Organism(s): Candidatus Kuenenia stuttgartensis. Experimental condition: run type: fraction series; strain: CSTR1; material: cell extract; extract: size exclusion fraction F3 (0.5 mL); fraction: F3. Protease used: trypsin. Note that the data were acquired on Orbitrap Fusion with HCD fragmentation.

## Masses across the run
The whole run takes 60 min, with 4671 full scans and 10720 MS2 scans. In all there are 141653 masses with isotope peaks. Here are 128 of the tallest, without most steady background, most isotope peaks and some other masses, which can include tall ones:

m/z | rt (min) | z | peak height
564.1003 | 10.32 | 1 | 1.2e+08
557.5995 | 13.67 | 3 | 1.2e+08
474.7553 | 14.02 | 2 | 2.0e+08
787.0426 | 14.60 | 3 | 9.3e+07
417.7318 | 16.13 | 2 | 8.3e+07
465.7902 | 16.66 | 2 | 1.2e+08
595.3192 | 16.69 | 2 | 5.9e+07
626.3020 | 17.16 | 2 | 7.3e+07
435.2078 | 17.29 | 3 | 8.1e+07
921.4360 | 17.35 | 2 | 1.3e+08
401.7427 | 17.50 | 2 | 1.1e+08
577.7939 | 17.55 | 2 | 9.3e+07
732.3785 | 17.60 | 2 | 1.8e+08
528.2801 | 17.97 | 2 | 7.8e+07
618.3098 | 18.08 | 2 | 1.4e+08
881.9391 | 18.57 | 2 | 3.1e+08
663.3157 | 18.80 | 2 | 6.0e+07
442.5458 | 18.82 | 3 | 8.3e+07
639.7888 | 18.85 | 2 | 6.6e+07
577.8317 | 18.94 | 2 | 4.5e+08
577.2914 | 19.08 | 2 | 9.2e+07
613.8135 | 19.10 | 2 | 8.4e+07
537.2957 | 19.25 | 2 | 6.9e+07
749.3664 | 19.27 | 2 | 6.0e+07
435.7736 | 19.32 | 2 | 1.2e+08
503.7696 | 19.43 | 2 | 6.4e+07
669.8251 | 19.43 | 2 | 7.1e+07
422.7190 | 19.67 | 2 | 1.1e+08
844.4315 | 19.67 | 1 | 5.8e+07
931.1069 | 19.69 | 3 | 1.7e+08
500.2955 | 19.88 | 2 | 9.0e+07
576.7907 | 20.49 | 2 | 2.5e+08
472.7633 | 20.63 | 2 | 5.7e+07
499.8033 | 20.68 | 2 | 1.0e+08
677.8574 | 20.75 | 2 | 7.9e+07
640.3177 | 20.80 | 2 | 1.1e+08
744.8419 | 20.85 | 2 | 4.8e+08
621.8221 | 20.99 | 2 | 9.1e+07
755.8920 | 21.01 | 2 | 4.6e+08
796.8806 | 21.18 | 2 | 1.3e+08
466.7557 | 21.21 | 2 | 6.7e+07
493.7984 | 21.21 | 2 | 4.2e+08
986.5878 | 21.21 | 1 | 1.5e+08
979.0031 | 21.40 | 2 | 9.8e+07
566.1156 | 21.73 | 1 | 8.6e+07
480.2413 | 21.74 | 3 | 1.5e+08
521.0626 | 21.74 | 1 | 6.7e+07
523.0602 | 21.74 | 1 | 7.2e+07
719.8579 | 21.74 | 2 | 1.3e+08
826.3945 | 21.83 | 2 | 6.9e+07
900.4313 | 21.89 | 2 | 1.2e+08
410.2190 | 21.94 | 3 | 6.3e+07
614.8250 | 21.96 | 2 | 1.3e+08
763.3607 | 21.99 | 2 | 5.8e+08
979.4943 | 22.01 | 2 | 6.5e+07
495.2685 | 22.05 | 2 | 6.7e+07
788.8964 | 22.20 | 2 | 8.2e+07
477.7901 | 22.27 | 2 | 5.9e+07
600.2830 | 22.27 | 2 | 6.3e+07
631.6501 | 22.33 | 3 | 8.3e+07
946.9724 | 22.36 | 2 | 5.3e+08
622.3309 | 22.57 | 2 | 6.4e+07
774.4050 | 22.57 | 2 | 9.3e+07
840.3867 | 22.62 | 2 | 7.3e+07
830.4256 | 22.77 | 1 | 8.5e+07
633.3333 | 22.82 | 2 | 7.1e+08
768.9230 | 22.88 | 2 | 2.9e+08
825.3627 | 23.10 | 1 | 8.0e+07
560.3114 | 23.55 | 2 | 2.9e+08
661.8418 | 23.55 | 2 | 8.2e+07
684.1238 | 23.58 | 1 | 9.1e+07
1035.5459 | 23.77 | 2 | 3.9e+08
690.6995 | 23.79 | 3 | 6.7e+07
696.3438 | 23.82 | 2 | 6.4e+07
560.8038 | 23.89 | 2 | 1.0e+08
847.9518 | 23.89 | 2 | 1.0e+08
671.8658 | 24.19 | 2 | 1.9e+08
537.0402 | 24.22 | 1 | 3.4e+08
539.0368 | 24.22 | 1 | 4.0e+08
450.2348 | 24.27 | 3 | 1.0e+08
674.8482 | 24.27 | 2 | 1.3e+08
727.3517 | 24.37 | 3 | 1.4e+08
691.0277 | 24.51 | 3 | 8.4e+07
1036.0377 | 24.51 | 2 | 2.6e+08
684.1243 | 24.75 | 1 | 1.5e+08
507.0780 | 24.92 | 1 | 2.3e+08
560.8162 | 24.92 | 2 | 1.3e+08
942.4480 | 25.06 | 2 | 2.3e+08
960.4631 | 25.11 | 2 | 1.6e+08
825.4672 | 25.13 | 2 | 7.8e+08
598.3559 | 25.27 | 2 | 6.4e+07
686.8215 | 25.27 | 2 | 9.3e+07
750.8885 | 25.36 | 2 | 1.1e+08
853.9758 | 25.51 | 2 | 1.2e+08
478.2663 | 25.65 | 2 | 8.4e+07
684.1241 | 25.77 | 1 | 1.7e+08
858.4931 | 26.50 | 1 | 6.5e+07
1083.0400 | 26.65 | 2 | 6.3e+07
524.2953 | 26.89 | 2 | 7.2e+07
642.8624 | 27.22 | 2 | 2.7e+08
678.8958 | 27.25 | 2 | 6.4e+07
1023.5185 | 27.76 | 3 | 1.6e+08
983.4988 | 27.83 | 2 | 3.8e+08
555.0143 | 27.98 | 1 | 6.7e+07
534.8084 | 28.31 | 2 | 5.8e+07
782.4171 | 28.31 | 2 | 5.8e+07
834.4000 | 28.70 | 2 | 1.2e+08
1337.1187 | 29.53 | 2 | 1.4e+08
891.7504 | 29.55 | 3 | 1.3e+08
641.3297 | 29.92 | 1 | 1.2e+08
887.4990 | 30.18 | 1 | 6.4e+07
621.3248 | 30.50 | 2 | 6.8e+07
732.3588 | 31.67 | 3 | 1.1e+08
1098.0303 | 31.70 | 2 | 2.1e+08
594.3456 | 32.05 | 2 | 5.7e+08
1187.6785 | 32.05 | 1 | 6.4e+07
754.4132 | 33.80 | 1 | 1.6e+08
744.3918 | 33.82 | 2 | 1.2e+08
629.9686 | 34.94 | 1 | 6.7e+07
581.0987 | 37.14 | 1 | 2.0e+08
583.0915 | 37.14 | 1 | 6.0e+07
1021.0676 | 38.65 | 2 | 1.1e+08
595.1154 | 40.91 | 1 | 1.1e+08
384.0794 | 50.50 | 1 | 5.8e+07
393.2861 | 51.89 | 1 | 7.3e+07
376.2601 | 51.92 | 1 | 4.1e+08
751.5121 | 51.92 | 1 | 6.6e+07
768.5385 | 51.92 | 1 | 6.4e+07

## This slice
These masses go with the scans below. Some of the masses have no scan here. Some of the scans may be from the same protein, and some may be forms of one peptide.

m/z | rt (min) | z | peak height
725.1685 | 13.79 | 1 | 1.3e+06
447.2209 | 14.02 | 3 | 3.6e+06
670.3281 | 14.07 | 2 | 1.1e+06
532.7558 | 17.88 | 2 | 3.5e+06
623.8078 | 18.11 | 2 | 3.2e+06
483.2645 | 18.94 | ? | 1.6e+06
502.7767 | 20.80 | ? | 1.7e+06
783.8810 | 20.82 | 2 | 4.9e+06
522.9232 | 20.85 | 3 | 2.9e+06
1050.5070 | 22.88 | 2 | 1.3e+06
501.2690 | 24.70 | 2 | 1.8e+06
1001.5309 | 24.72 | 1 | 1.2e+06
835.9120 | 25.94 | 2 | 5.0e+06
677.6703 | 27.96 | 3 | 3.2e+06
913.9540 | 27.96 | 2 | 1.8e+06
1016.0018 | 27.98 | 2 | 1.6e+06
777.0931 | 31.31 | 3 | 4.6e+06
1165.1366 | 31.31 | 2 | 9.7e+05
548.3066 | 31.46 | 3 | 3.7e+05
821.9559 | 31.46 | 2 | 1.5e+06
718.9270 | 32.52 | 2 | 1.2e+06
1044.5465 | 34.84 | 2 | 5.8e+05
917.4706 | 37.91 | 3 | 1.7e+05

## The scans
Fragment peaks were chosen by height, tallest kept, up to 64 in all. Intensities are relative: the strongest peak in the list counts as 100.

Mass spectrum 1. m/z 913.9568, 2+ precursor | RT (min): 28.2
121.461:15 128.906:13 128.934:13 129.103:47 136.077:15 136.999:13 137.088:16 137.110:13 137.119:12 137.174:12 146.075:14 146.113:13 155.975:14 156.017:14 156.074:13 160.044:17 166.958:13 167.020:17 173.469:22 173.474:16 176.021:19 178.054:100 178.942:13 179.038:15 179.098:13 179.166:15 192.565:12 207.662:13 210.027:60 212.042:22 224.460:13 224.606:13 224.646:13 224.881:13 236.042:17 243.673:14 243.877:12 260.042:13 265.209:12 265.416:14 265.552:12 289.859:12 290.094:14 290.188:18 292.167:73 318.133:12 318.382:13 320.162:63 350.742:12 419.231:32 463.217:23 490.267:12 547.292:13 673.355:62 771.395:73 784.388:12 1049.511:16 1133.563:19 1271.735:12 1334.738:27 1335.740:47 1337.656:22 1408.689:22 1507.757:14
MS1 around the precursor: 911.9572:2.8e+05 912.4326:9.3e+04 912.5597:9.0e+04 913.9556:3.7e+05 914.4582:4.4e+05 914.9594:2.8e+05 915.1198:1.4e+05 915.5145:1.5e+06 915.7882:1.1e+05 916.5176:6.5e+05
Best candidate: [+57.0215]-VYVAGFGQFQPISDNK - long shot, 35%
From: Flagellar motor rotation protein MotB (motB, Q1PWX8, Kuenenia stuttgartiensis), if the peptide is right
Assignments: 129.103 a1+, 136.077 imm Y, 292.167 a2+, 320.162 b2+, 419.231 b3+, 463.217 y4+, 490.267 b4+, 547.292 b5+, 673.355 y6+, 784.388 y7-NH3+, 1133.563 y10+, 1337.656 y12+, 1408.689 y13+, 1507.757 y14+

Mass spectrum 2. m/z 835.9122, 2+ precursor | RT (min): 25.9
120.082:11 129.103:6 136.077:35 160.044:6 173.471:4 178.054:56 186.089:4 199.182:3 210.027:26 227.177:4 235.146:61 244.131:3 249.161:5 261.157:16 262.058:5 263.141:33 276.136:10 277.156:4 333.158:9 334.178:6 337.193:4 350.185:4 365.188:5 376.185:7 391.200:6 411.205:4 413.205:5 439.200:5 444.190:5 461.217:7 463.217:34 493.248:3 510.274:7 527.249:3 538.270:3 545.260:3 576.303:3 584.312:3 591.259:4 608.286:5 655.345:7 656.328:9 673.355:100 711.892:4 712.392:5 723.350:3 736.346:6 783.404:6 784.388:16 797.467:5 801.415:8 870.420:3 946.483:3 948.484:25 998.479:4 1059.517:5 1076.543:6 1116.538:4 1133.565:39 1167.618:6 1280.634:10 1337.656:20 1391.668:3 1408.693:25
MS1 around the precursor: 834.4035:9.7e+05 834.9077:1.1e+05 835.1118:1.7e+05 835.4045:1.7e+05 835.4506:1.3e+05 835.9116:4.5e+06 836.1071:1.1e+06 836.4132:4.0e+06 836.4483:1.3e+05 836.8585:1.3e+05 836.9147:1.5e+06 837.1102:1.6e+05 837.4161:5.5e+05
Best candidate: YVAGFGQFQPISDNK - near certain, 99%
From: Flagellar motor rotation protein MotB (motB, Q1PWX8, Kuenenia stuttgartiensis)
Assignments: 120.082 imm F, 129.103 y1-H2O+, 136.077 imm Y, 186.089 int(GQ), 235.146 a2+, 244.131 y2-NH3+, 261.157 y2+, 263.141 b2+, 276.136 int(QF), 333.158 int(FGQ), 334.178 b3+, 376.185 y3+, 391.200 b4+, 413.205 int(PISD), 461.217 int(GQFQ), 463.217 y4+, 510.274 a5+, 527.249 int(PISDN), 538.270 b5+, 576.303 y5+, 655.345 y6-H2O+, 656.328 y6-NH3+, 673.355 y6+, 723.350 b7+, 783.404 y7-H2O+, 784.388 y7-NH3+, 801.415 y7+, 870.420 b8+, 948.484 y8+, 998.479 b9+, 1059.517 y9-NH3+, 1076.543 y9+, 1116.538 y10-NH3+, 1133.565 y10+, 1280.634 y11+, 1337.656 y12+, 1391.668 y13-NH3+, 1408.693 y13+

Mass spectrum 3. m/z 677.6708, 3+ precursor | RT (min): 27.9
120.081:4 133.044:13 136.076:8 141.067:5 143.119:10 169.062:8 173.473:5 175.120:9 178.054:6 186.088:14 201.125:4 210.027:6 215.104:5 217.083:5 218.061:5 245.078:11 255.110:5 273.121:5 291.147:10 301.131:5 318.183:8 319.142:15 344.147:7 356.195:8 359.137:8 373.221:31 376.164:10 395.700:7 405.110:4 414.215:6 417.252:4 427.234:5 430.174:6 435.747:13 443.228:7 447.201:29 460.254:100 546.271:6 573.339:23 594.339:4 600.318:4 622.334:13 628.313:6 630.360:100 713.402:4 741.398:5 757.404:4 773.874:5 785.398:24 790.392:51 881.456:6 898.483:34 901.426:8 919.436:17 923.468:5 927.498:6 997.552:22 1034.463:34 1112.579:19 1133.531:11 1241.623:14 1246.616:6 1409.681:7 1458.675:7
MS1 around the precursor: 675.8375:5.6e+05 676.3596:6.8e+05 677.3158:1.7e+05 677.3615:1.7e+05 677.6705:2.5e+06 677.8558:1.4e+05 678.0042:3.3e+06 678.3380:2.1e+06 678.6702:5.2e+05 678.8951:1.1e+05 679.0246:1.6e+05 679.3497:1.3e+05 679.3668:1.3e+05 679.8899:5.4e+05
Best candidate: ANSVLHYLVDEC[+57.0215]GISPTR - near certain, 99%
From: Flagellar motor rotation protein MotB (motB, Q1PWX8, Kuenenia stuttgartiensis)
Assignments: 133.044 imm C(cam), 136.076 imm Y, 169.062 b2-NH3+, 175.120 y1+, 186.088 b2+, 201.125 int(IS), 215.104 int(VD), 217.083 int(DE-CO), 218.061 int(C[+57.0215]G), 245.078 int(DE), 255.110 b3-H2O+, 273.121 b3+, 301.131 int(HY), 344.147 int(VDE), 356.195 y3-NH3+, 373.221 y3+, 395.700 y7++, 405.110 int(DEC[+57.0215]), 414.215 int(LHY), 443.228 y4-NH3+, 460.254 y4+, 573.339 y5+, 594.339 a6+, 622.334 b6+, 630.360 y6+, 757.404 a7+, 773.874 y13++, 785.398 b7+, 790.392 y7+, 881.456 b8-NH3+, 898.483 b8+, 901.426 y8-H2O+, 919.436 y8+, 923.468 y16++, 997.552 b9+, 1034.463 y9+, 1112.579 b10+, 1133.531 y10+, 1241.623 b11+, 1246.616 y11+, 1409.681 y12+, 1458.675 b13+

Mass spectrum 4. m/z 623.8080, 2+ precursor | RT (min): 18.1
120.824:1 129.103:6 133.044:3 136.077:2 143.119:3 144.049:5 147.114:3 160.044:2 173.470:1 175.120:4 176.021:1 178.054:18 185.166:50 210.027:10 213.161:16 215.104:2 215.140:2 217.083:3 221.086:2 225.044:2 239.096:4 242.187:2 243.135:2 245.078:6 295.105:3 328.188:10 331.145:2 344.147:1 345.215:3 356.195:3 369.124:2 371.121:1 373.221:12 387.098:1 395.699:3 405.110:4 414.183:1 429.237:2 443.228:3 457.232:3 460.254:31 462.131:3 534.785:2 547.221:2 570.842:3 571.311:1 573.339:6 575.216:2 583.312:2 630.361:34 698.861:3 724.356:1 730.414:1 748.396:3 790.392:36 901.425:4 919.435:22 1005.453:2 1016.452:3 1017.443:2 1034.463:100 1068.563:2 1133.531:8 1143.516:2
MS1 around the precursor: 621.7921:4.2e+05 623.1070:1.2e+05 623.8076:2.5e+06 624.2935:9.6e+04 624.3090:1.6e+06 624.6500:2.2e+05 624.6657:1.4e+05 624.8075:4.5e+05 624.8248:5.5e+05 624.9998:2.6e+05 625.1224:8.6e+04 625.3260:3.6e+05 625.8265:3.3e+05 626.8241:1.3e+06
Against scan 3, the neutral mass is about 784.39 Da lighter. The peaks in common include that scan's y4+, y5+, y6+, y7+, y7++, y8+, y9+ and y10+. Shifted by that mass: that scan's b9+ to 213.161 (b2+ here), b10+ to 328.188 (b3+ here), b11+ to 457.232 (b4+ here).
Best candidate: LVDEC[+57.0215]GISPTR - near certain, 99%
From: Flagellar motor rotation protein MotB (motB, Q1PWX8, Kuenenia stuttgartiensis)
Assignments: 133.044 imm C(cam), 175.120 y1+, 185.166 a2+, 213.161 b2+, 215.104 int(VD), 217.083 int(DE-CO), 245.078 int(DE), 328.188 b3+, 331.145 int(C[+57.0215]GI), 344.147 int(VDE), 356.195 y3-NH3+, 373.221 y3+, 387.098 int(DEC[+57.0215]-H2O), 395.699 y7++, 405.110 int(DEC[+57.0215]), 429.237 a4+, 443.228 y4-NH3+, 457.232 b4+, 460.254 y4+, 462.131 int(DEC[+57.0215]G), 573.339 y5+, 630.361 y6+, 790.392 y7+, 901.425 y8-H2O+, 919.435 y8+, 1016.452 y9-H2O+, 1017.443 y9-NH3+, 1034.463 y9+, 1133.531 y10+

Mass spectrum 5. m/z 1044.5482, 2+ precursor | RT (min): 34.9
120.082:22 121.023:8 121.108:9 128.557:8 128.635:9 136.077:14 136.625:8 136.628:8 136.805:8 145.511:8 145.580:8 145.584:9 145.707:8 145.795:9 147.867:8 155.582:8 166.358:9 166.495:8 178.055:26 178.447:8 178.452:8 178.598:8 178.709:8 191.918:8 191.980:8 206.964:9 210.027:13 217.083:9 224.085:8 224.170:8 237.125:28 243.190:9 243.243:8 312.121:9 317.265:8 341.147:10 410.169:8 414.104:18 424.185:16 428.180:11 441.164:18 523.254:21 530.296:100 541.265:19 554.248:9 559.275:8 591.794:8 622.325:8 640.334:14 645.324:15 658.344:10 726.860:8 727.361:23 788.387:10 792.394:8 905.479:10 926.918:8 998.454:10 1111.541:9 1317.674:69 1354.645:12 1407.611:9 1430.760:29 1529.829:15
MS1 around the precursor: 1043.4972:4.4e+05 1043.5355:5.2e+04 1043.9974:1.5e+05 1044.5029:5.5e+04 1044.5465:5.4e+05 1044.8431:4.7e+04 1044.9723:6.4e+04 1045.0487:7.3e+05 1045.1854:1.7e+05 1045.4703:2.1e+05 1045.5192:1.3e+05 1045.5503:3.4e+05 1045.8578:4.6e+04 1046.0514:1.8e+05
Best candidate: DGSVSIVLPDSILFDPGQTK - very likely, 90%
From: Flagellar motor rotation protein MotB (motB, Q1PWX8, Kuenenia stuttgartiensis)
Assignments: 120.082 imm F, 341.147 b4-H2O+, 428.180 b5-H2O+, 530.296 y5+, 541.265 b6-H2O+, 559.275 b6+, 640.334 b7-H2O+, 645.324 y6+, 658.344 b7+, 792.394 y7+, 905.479 y8+, 1317.674 y12+, 1430.760 y13+, 1529.829 y14+

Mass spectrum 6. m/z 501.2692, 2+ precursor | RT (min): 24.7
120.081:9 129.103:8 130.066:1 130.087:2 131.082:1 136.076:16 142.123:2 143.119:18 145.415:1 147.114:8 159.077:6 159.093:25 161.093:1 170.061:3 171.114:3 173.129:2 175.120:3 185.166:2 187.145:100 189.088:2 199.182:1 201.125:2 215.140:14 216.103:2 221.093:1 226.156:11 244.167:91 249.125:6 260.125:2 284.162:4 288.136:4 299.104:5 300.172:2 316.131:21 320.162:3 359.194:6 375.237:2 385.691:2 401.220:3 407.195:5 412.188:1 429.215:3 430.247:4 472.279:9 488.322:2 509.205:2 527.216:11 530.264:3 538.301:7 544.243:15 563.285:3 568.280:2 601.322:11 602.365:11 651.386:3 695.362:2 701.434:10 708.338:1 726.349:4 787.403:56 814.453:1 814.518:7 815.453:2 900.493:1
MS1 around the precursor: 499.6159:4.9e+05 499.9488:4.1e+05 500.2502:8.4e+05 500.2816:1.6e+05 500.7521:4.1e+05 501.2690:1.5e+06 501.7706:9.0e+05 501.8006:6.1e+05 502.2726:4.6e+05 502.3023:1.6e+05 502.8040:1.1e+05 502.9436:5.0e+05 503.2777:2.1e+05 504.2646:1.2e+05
Best candidate: TLWEIDPK - near certain, 99%
From: Uncharacterized protein (KsCSTR_31390, Q1Q4Y4, Kuenenia stuttgartiensis)
Assignments: 129.103 y1-H2O+, 130.087 y1-NH3+, 147.114 y1+, 159.093 imm W, 187.145 a2+, 215.140 b2+, 226.156 y2-H2O+, 244.167 y2+, 288.136 int(WE-CO), 300.172 int(LW), 316.131 int(WE), 359.194 y3+, 385.691 y6-NH3++, 401.220 b3+, 429.215 int(LWE), 472.279 y4+, 530.264 b4+, 544.243 int(WEID), 601.322 y5+, 787.403 y6+, 900.493 y7+

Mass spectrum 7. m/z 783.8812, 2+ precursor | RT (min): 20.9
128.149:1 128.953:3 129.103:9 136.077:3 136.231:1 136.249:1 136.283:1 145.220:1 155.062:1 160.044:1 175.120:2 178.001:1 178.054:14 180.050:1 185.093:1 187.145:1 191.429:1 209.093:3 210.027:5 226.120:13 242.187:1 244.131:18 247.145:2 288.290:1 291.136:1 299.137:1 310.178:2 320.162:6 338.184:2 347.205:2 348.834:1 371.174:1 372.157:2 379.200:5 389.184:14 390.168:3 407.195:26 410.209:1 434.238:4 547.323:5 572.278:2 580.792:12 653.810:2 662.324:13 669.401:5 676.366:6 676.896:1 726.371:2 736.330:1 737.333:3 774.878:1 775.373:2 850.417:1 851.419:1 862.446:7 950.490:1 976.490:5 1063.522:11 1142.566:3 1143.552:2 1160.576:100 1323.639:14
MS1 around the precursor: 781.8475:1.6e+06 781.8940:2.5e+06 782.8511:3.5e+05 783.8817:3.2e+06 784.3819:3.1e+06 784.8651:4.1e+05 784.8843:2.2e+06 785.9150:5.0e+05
Best candidate: DKYPSNWELSTAR - near certain, 99%
From: Flagellar motor rotation protein MotB (motB, Q1PWX8, Kuenenia stuttgartiensis)
Assignments: 136.077 imm Y, 175.120 y1+, 185.093 int(PS), 226.120 b2-H2O+, 244.131 b2+, 299.137 int(PSN), 347.205 y3+, 379.200 a3+, 389.184 b3-H2O+, 390.168 b3-NH3+, 407.195 b3+, 434.238 y4+, 547.323 y5+, 572.278 y10-NH3++, 580.792 y10++, 653.810 y11-NH3++, 662.324 y11++, 676.366 y6+, 726.371 y12++, 774.878 prec-H2O++, 775.373 prec-NH3++, 862.446 y7+, 976.490 y8+, 1063.522 y9+, 1142.566 y10-H2O+, 1143.552 y10-NH3+, 1160.576 y10+, 1323.639 y11+

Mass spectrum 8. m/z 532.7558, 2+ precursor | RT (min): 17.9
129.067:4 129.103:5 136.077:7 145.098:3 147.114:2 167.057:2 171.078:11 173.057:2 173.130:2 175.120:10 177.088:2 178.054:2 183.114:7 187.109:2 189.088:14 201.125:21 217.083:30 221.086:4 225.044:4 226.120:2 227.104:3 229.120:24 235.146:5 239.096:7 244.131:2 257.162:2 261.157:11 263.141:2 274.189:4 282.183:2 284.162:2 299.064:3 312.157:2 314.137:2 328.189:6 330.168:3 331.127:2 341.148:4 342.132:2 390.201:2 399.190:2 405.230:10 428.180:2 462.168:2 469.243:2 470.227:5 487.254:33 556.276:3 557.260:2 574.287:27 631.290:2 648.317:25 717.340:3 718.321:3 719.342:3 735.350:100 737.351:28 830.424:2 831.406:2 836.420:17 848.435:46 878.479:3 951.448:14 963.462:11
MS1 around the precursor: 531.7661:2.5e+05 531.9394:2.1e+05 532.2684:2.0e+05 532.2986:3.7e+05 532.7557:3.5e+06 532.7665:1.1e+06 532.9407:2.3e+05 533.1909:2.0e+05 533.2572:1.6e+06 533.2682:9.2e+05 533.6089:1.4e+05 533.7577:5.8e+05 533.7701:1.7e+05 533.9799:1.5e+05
Best candidate: TDISNEMVR - near certain, 99%
From: Flagellar motor rotation protein MotB (motB, Q1PWX8, Kuenenia stuttgartiensis)
Assignments: 173.130 int(IS-CO), 175.120 y1+, 183.114 int(IS-H2O), 189.088 a2+, 201.125 int(IS), 217.083 b2+, 257.162 y2-NH3+, 274.189 y2+, 312.157 b3-H2O+, 330.168 b3+, 331.127 int(SNE), 399.190 b4-H2O+, 405.230 y3+, 462.168 int(SNEM), 631.290 y5-NH3+, 648.317 y5+, 717.340 y6-H2O+, 718.321 y6-NH3+, 735.350 y6+, 830.424 y7-H2O+, 831.406 y7-NH3+, 848.435 y7+, 963.462 y8+
Likely interfering peptide: LDVYSPENK (2+), giving 147.114 y1+, 229.120 b2+, 261.157 y2+, 328.189 b3+, 390.201 y3+, 487.254 y4+, 574.287 y5+, 737.351 y6+, 836.420 y7+, 951.448 y8+

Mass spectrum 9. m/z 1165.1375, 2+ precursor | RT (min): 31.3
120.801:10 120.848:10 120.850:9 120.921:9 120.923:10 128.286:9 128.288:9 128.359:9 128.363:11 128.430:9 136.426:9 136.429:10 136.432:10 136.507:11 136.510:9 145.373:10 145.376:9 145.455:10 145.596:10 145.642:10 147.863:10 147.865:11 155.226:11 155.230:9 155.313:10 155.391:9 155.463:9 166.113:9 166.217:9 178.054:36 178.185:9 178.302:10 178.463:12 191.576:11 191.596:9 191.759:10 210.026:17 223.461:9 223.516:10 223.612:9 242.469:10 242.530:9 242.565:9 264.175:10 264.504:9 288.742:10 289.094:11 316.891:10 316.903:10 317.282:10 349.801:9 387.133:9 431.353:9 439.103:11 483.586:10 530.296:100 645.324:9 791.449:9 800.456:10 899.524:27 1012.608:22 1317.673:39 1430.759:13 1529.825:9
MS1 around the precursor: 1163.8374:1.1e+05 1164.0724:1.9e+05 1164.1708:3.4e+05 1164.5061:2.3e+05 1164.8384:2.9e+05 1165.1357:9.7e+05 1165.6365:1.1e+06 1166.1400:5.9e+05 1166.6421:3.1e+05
Compared with scan 5, the neutral mass is about 241.18 Da heavier. The peaks in common include scan 5's y5+, y6+, y12+, y13+ and y14+. Shifted by that mass: that scan's b6+ to 800.456 (b8+ here), b7+ to 899.524 (b9+ here).
Best candidate: IKDGSVSIVLPDSILFDPGQTK - toss-up, 60%
From: Flagellar motor rotation protein MotB (motB, Q1PWX8, Kuenenia stuttgartiensis), if the peptide is right
Assignments: 530.296 y5+, 645.324 y6+, 800.456 b8+, 899.524 b9+, 1012.608 b10+, 1317.673 y12+, 1430.759 y13+, 1529.825 y14+

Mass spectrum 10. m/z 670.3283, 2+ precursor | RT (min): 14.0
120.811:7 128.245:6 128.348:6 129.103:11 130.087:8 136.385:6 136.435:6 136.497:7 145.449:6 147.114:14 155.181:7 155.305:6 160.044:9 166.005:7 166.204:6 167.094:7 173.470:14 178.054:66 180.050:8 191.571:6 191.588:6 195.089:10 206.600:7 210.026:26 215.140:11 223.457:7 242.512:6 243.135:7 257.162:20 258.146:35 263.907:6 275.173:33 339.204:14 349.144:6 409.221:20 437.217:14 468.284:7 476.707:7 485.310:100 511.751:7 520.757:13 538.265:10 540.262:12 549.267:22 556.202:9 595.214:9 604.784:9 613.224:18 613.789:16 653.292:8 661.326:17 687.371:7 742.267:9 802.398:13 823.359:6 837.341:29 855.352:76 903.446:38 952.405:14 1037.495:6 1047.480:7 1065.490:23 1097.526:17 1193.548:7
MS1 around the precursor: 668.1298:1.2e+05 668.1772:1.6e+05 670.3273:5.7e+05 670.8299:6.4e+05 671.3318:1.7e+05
Best candidate: IEGHTDSDPIQK - near certain, 99%
From: Flagellar motor rotation protein MotB (motB, Q1PWX8, Kuenenia stuttgartiensis)
Assignments: 129.103 y1-H2O+, 130.087 y1-NH3+, 147.114 y1+, 167.094 int(GH-CO), 195.089 int(GH), 215.140 a2+, 243.135 b2+, 257.162 y2-H2O+, 258.146 y2-NH3+, 275.173 y2+, 339.204 int(PIQ), 409.221 a4+, 437.217 b4+, 468.284 y4-NH3+, 476.707 b9++, 485.310 y4+, 511.751 y9-H2O++, 520.757 y9++, 538.265 b5+, 540.262 y10-H2O++, 549.267 y10++, 604.784 y11-H2O++, 613.789 y11++, 653.292 b6+, 661.326 prec-H2O++, 687.371 y6+, 802.398 y7+, 837.341 b8-H2O+, 855.352 b8+, 903.446 y8+, 952.405 b9+, 1037.495 a10+, 1047.480 b10-H2O+, 1065.490 b10+, 1097.526 y10+, 1193.548 b11+

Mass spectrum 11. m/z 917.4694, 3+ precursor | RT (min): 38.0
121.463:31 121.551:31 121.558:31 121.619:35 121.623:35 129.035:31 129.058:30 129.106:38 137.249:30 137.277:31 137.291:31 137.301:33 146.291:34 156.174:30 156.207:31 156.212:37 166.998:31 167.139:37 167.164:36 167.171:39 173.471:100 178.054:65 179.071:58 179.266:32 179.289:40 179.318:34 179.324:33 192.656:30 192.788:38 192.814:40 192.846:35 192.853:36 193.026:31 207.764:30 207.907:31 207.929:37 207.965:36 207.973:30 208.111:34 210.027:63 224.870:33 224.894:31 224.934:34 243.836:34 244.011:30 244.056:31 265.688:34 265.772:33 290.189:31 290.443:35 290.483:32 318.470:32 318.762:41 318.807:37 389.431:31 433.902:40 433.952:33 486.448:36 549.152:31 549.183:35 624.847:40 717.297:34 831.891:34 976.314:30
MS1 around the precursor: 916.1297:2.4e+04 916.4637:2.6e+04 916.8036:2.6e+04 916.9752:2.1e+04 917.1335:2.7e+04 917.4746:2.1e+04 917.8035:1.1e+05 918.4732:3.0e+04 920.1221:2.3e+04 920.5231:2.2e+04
Best candidate: unidentified

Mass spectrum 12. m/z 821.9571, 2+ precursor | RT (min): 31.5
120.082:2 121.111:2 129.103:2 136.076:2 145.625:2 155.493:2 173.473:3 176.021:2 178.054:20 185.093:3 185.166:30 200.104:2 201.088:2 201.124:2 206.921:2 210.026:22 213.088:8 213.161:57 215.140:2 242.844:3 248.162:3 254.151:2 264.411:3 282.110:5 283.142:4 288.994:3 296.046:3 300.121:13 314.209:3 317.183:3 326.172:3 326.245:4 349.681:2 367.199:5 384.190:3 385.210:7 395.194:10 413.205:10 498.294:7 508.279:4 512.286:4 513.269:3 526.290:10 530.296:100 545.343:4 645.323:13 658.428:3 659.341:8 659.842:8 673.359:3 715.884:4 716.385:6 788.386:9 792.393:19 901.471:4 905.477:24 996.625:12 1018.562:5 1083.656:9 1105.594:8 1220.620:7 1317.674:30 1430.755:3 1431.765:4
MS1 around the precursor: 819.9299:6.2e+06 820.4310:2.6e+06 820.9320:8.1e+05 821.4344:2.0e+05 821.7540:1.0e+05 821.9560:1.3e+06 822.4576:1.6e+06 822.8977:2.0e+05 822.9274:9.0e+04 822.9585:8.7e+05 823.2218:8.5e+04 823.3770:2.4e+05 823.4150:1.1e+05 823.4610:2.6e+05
Compared with scan 5, this peptide measures about 445.18 Da lighter. The peaks in common include that scan's y5+, y6+, y7+, y8+, y12+ and y13+. Shifted by that mass: scan 5's b7+ to 213.161 (b2+ here).
Best candidate: IVLPDSILFDPGQTK - near certain, 99%
From: Flagellar motor rotation protein MotB (motB, Q1PWX8, Kuenenia stuttgartiensis)
Assignments: 120.082 imm F, 129.103 y1-H2O+, 185.093 int(PD-CO), 185.166 a2+, 201.124 int(SI), 213.088 int(PD), 213.161 b2+, 248.162 y2+, 282.110 int(PDS-H2O), 283.142 int(PGQ), 300.121 int(PDS), 314.209 int(SIL), 326.172 int(LPD), 326.245 b3+, 384.190 int(PGQT), 413.205 int(LPDS), 512.286 y5-H2O+, 513.269 y5-NH3+, 526.290 int(PDSIL), 530.296 y5+, 645.323 y6+, 659.341 y12++, 659.842 y12++ M+1, 673.359 int(PDSILF), 715.884 y13++, 792.393 y7+, 905.477 y8+, 1018.562 y9+, 1105.594 y10+, 1220.620 y11+, 1317.674 y12+, 1430.755 y13+, 1431.765 y13+ M+1

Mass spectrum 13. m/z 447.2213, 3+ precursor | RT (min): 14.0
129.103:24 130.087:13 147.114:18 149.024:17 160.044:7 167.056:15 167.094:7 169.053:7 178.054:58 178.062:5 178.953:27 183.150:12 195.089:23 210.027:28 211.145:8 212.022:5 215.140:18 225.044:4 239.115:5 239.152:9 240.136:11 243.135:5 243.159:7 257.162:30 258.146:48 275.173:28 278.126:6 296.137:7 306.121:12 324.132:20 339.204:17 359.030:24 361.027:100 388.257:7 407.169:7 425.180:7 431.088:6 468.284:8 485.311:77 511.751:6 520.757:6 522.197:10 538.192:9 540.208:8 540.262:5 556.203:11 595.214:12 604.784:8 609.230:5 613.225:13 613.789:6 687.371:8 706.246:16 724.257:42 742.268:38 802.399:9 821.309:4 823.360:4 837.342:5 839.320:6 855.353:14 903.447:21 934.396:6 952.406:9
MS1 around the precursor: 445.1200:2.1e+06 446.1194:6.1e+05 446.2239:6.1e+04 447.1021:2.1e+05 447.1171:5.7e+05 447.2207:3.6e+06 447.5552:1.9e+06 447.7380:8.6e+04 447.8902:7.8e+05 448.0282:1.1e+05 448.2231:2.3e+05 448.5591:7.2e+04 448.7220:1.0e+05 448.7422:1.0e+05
Same neutral mass as scan 10, at another charge and at about the same time. Shared peaks include that scan's y1+, y2+, y4+, y6+, y7+, y8+, y9++ and y11++.
Best candidate: IEGHTDSDPIQK - near certain, 99%
From: Flagellar motor rotation protein MotB (motB, Q1PWX8, Kuenenia stuttgartiensis)
Assignments: 129.103 y1-H2O+, 130.087 y1-NH3+, 147.114 y1+, 215.140 a2+, 243.135 b2+, 243.159 y4++, 257.162 y2-H2O+, 258.146 y2-NH3+, 275.173 y2+, 278.126 int(GHT-H2O), 296.137 int(GHT), 306.121 int(EGH-H2O), 324.132 int(EGH), 339.204 int(PIQ), 388.257 y3+, 425.180 int(EGHT), 468.284 y4-NH3+, 485.311 y4+, 511.751 y9-H2O++, 520.757 y9++, 540.262 y10-H2O++, 604.784 y11-H2O++, 613.789 y11++, 687.371 y6+, 802.399 y7+, 837.342 b8-H2O+, 855.353 b8+, 903.447 y8+, 934.396 b9-H2O+, 952.406 b9+

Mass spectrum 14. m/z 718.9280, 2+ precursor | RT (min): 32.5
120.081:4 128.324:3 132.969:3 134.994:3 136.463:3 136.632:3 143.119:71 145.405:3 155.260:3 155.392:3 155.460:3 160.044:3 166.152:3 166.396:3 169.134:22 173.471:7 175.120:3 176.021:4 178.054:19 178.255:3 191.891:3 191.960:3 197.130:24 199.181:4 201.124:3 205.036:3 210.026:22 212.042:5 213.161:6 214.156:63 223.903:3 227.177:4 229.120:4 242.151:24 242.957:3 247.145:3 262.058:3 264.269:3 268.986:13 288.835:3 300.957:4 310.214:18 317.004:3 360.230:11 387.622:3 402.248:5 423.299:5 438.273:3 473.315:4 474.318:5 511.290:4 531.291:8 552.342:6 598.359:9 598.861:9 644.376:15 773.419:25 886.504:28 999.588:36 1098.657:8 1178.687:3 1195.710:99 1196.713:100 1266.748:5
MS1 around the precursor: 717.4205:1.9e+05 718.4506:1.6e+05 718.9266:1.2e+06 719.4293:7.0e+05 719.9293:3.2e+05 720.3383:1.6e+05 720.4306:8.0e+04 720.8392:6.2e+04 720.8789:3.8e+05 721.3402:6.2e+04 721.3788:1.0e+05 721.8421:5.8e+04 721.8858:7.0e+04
Best candidate: unidentified

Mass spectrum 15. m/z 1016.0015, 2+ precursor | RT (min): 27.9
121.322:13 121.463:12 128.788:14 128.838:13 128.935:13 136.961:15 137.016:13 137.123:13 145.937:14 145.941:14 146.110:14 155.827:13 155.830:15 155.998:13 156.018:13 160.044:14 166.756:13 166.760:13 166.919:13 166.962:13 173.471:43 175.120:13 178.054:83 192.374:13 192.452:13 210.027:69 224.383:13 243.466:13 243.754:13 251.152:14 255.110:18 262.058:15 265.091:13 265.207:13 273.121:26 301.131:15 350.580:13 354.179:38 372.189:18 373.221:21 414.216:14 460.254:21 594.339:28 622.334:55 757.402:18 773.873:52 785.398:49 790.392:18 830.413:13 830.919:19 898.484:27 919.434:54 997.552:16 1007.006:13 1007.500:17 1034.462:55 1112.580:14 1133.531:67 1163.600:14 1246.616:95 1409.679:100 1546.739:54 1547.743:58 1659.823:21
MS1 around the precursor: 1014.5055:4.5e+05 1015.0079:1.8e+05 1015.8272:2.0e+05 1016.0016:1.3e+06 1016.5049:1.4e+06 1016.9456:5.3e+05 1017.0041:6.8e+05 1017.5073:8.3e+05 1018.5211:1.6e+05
Same neutral mass as scan 3, at another charge and at about the same time. The peaks in common include that scan's y4+, y7+, y8+, y9+, y10+, y11+, y12+ and y13++.
Best candidate: ANSVLHYLVDEC[+57.0215]GISPTR - near certain, 99%
From: Flagellar motor rotation protein MotB (motB, Q1PWX8, Kuenenia stuttgartiensis)
Assignments: 175.120 y1+, 251.152 int(LH), 255.110 b3-H2O+, 273.121 b3+, 301.131 int(HY), 354.179 b4-H2O+, 372.189 b4+, 373.221 y3+, 414.216 int(LHY), 460.254 y4+, 594.339 a6+, 622.334 b6+, 757.402 a7+, 773.873 y13++, 785.398 b7+, 790.392 y7+, 830.413 y14++, 830.919 y14++ M+1, 898.484 b8+, 919.434 y8+, 997.552 b9+, 1007.006 prec-H2O++, 1007.500 prec-NH3++, 1034.462 y9+, 1112.580 b10+, 1133.531 y10+, 1246.616 y11+, 1409.679 y12+, 1546.739 y13+, 1547.743 y13+ M+1, 1659.823 y14+

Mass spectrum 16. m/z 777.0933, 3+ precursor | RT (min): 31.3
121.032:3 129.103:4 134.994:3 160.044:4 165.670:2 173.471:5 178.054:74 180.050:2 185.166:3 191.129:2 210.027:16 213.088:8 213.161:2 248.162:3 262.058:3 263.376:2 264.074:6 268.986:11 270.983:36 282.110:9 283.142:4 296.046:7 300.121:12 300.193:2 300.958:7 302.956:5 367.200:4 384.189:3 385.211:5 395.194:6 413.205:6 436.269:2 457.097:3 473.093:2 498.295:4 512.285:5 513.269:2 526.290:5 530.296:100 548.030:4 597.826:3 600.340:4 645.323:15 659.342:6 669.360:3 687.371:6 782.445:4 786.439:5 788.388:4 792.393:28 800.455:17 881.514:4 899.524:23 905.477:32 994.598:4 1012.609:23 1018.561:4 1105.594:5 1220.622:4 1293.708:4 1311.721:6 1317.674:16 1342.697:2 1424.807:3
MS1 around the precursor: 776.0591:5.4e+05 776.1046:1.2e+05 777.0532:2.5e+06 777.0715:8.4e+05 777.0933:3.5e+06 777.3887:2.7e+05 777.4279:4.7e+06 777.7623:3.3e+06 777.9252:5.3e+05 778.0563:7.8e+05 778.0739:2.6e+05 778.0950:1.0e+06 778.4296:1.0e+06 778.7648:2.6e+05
Relative to scan 5, this peptide measures about 241.18 Da heavier. The peaks in common include that scan's y5+, y6+, y7+, y8+ and y12+. Moved by the same mass: that scan's b6+ to 800.455 (b8+ here), b7+ to 899.524 (b9+ here).
Best candidate: IKDGSVSIVLPDSILFDPGQTK - near certain, 99%
From: Flagellar motor rotation protein MotB (motB, Q1PWX8, Kuenenia stuttgartiensis)
Assignments: 129.103 y1-H2O+, 185.166 int(IV-CO), 213.088 int(PD), 213.161 int(IV), 248.162 y2+, 282.110 int(PDS-H2O), 283.142 int(PGQ), 300.121 int(PDS), 300.193 int(VSI), 384.189 int(PGQT), 413.205 int(LPDS), 498.295 b10-NH3++, 512.285 y5-H2O+, 513.269 y5-NH3+, 526.290 int(PDSIL), 530.296 y5+, 600.340 b6+, 645.323 y6+, 659.342 y12++, 669.360 b7-H2O+, 687.371 b7+, 782.445 b8-H2O+, 792.393 y7+, 800.455 b8+, 881.514 b9-H2O+, 899.524 b9+, 905.477 y8+, 994.598 b10-H2O+, 1012.609 b10+, 1018.561 y9+, 1105.594 y10+, 1220.622 y11+, 1293.708 b13-H2O+, 1311.721 b13+, 1317.674 y12+, 1424.807 b14+

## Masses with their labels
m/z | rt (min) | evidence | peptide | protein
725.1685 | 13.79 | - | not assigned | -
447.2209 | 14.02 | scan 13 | IEGHTDSDPIQK | motB
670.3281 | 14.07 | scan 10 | IEGHTDSDPIQK | motB
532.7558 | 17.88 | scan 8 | TDISNEMVR | motB
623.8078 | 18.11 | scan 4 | LVDEC[+57.0215]GISPTR | motB
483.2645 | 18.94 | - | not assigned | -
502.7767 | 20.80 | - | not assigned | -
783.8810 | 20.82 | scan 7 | DKYPSNWELSTAR | motB
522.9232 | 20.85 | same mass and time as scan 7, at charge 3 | DKYPSNWELSTAR | motB
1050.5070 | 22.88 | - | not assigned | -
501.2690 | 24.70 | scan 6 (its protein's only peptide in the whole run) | TLWEIDPK | Uncharacterized protein (Q1Q4Y4) (rests on one peptide)
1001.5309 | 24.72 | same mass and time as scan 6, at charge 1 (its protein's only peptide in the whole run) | TLWEIDPK | Uncharacterized protein (Q1Q4Y4) (rests on one peptide)
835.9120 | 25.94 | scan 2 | YVAGFGQFQPISDNK | motB
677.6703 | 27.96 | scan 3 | ANSVLHYLVDEC[+57.0215]GISPTR | motB
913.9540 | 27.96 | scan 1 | [+57.0215]-VYVAGFGQFQPISDNK (only a guess) | motB, if the peptide is right
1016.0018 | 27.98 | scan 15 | ANSVLHYLVDEC[+57.0215]GISPTR | motB
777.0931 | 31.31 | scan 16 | IKDGSVSIVLPDSILFDPGQTK | motB
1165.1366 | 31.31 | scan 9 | IKDGSVSIVLPDSILFDPGQTK (uncertain) | motB, if the peptide is right
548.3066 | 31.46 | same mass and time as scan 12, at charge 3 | IVLPDSILFDPGQTK | motB
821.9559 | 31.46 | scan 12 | IVLPDSILFDPGQTK | motB
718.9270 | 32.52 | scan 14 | not assigned | -
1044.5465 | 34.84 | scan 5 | DGSVSIVLPDSILFDPGQTK | motB
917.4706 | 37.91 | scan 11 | not assigned | -

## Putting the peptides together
- Scans 2, 3, 4, 5, 7, 8, 10, 12, 13, 15 and 16: 9 peptides of Flagellar motor rotation protein MotB (motB, Q1PWX8, Kuenenia stuttgartiensis). These scans cover residues 87-108, 126-146, 149-179 and 181-195 of its 215 residues. Scans 1 and 9 may belong here too.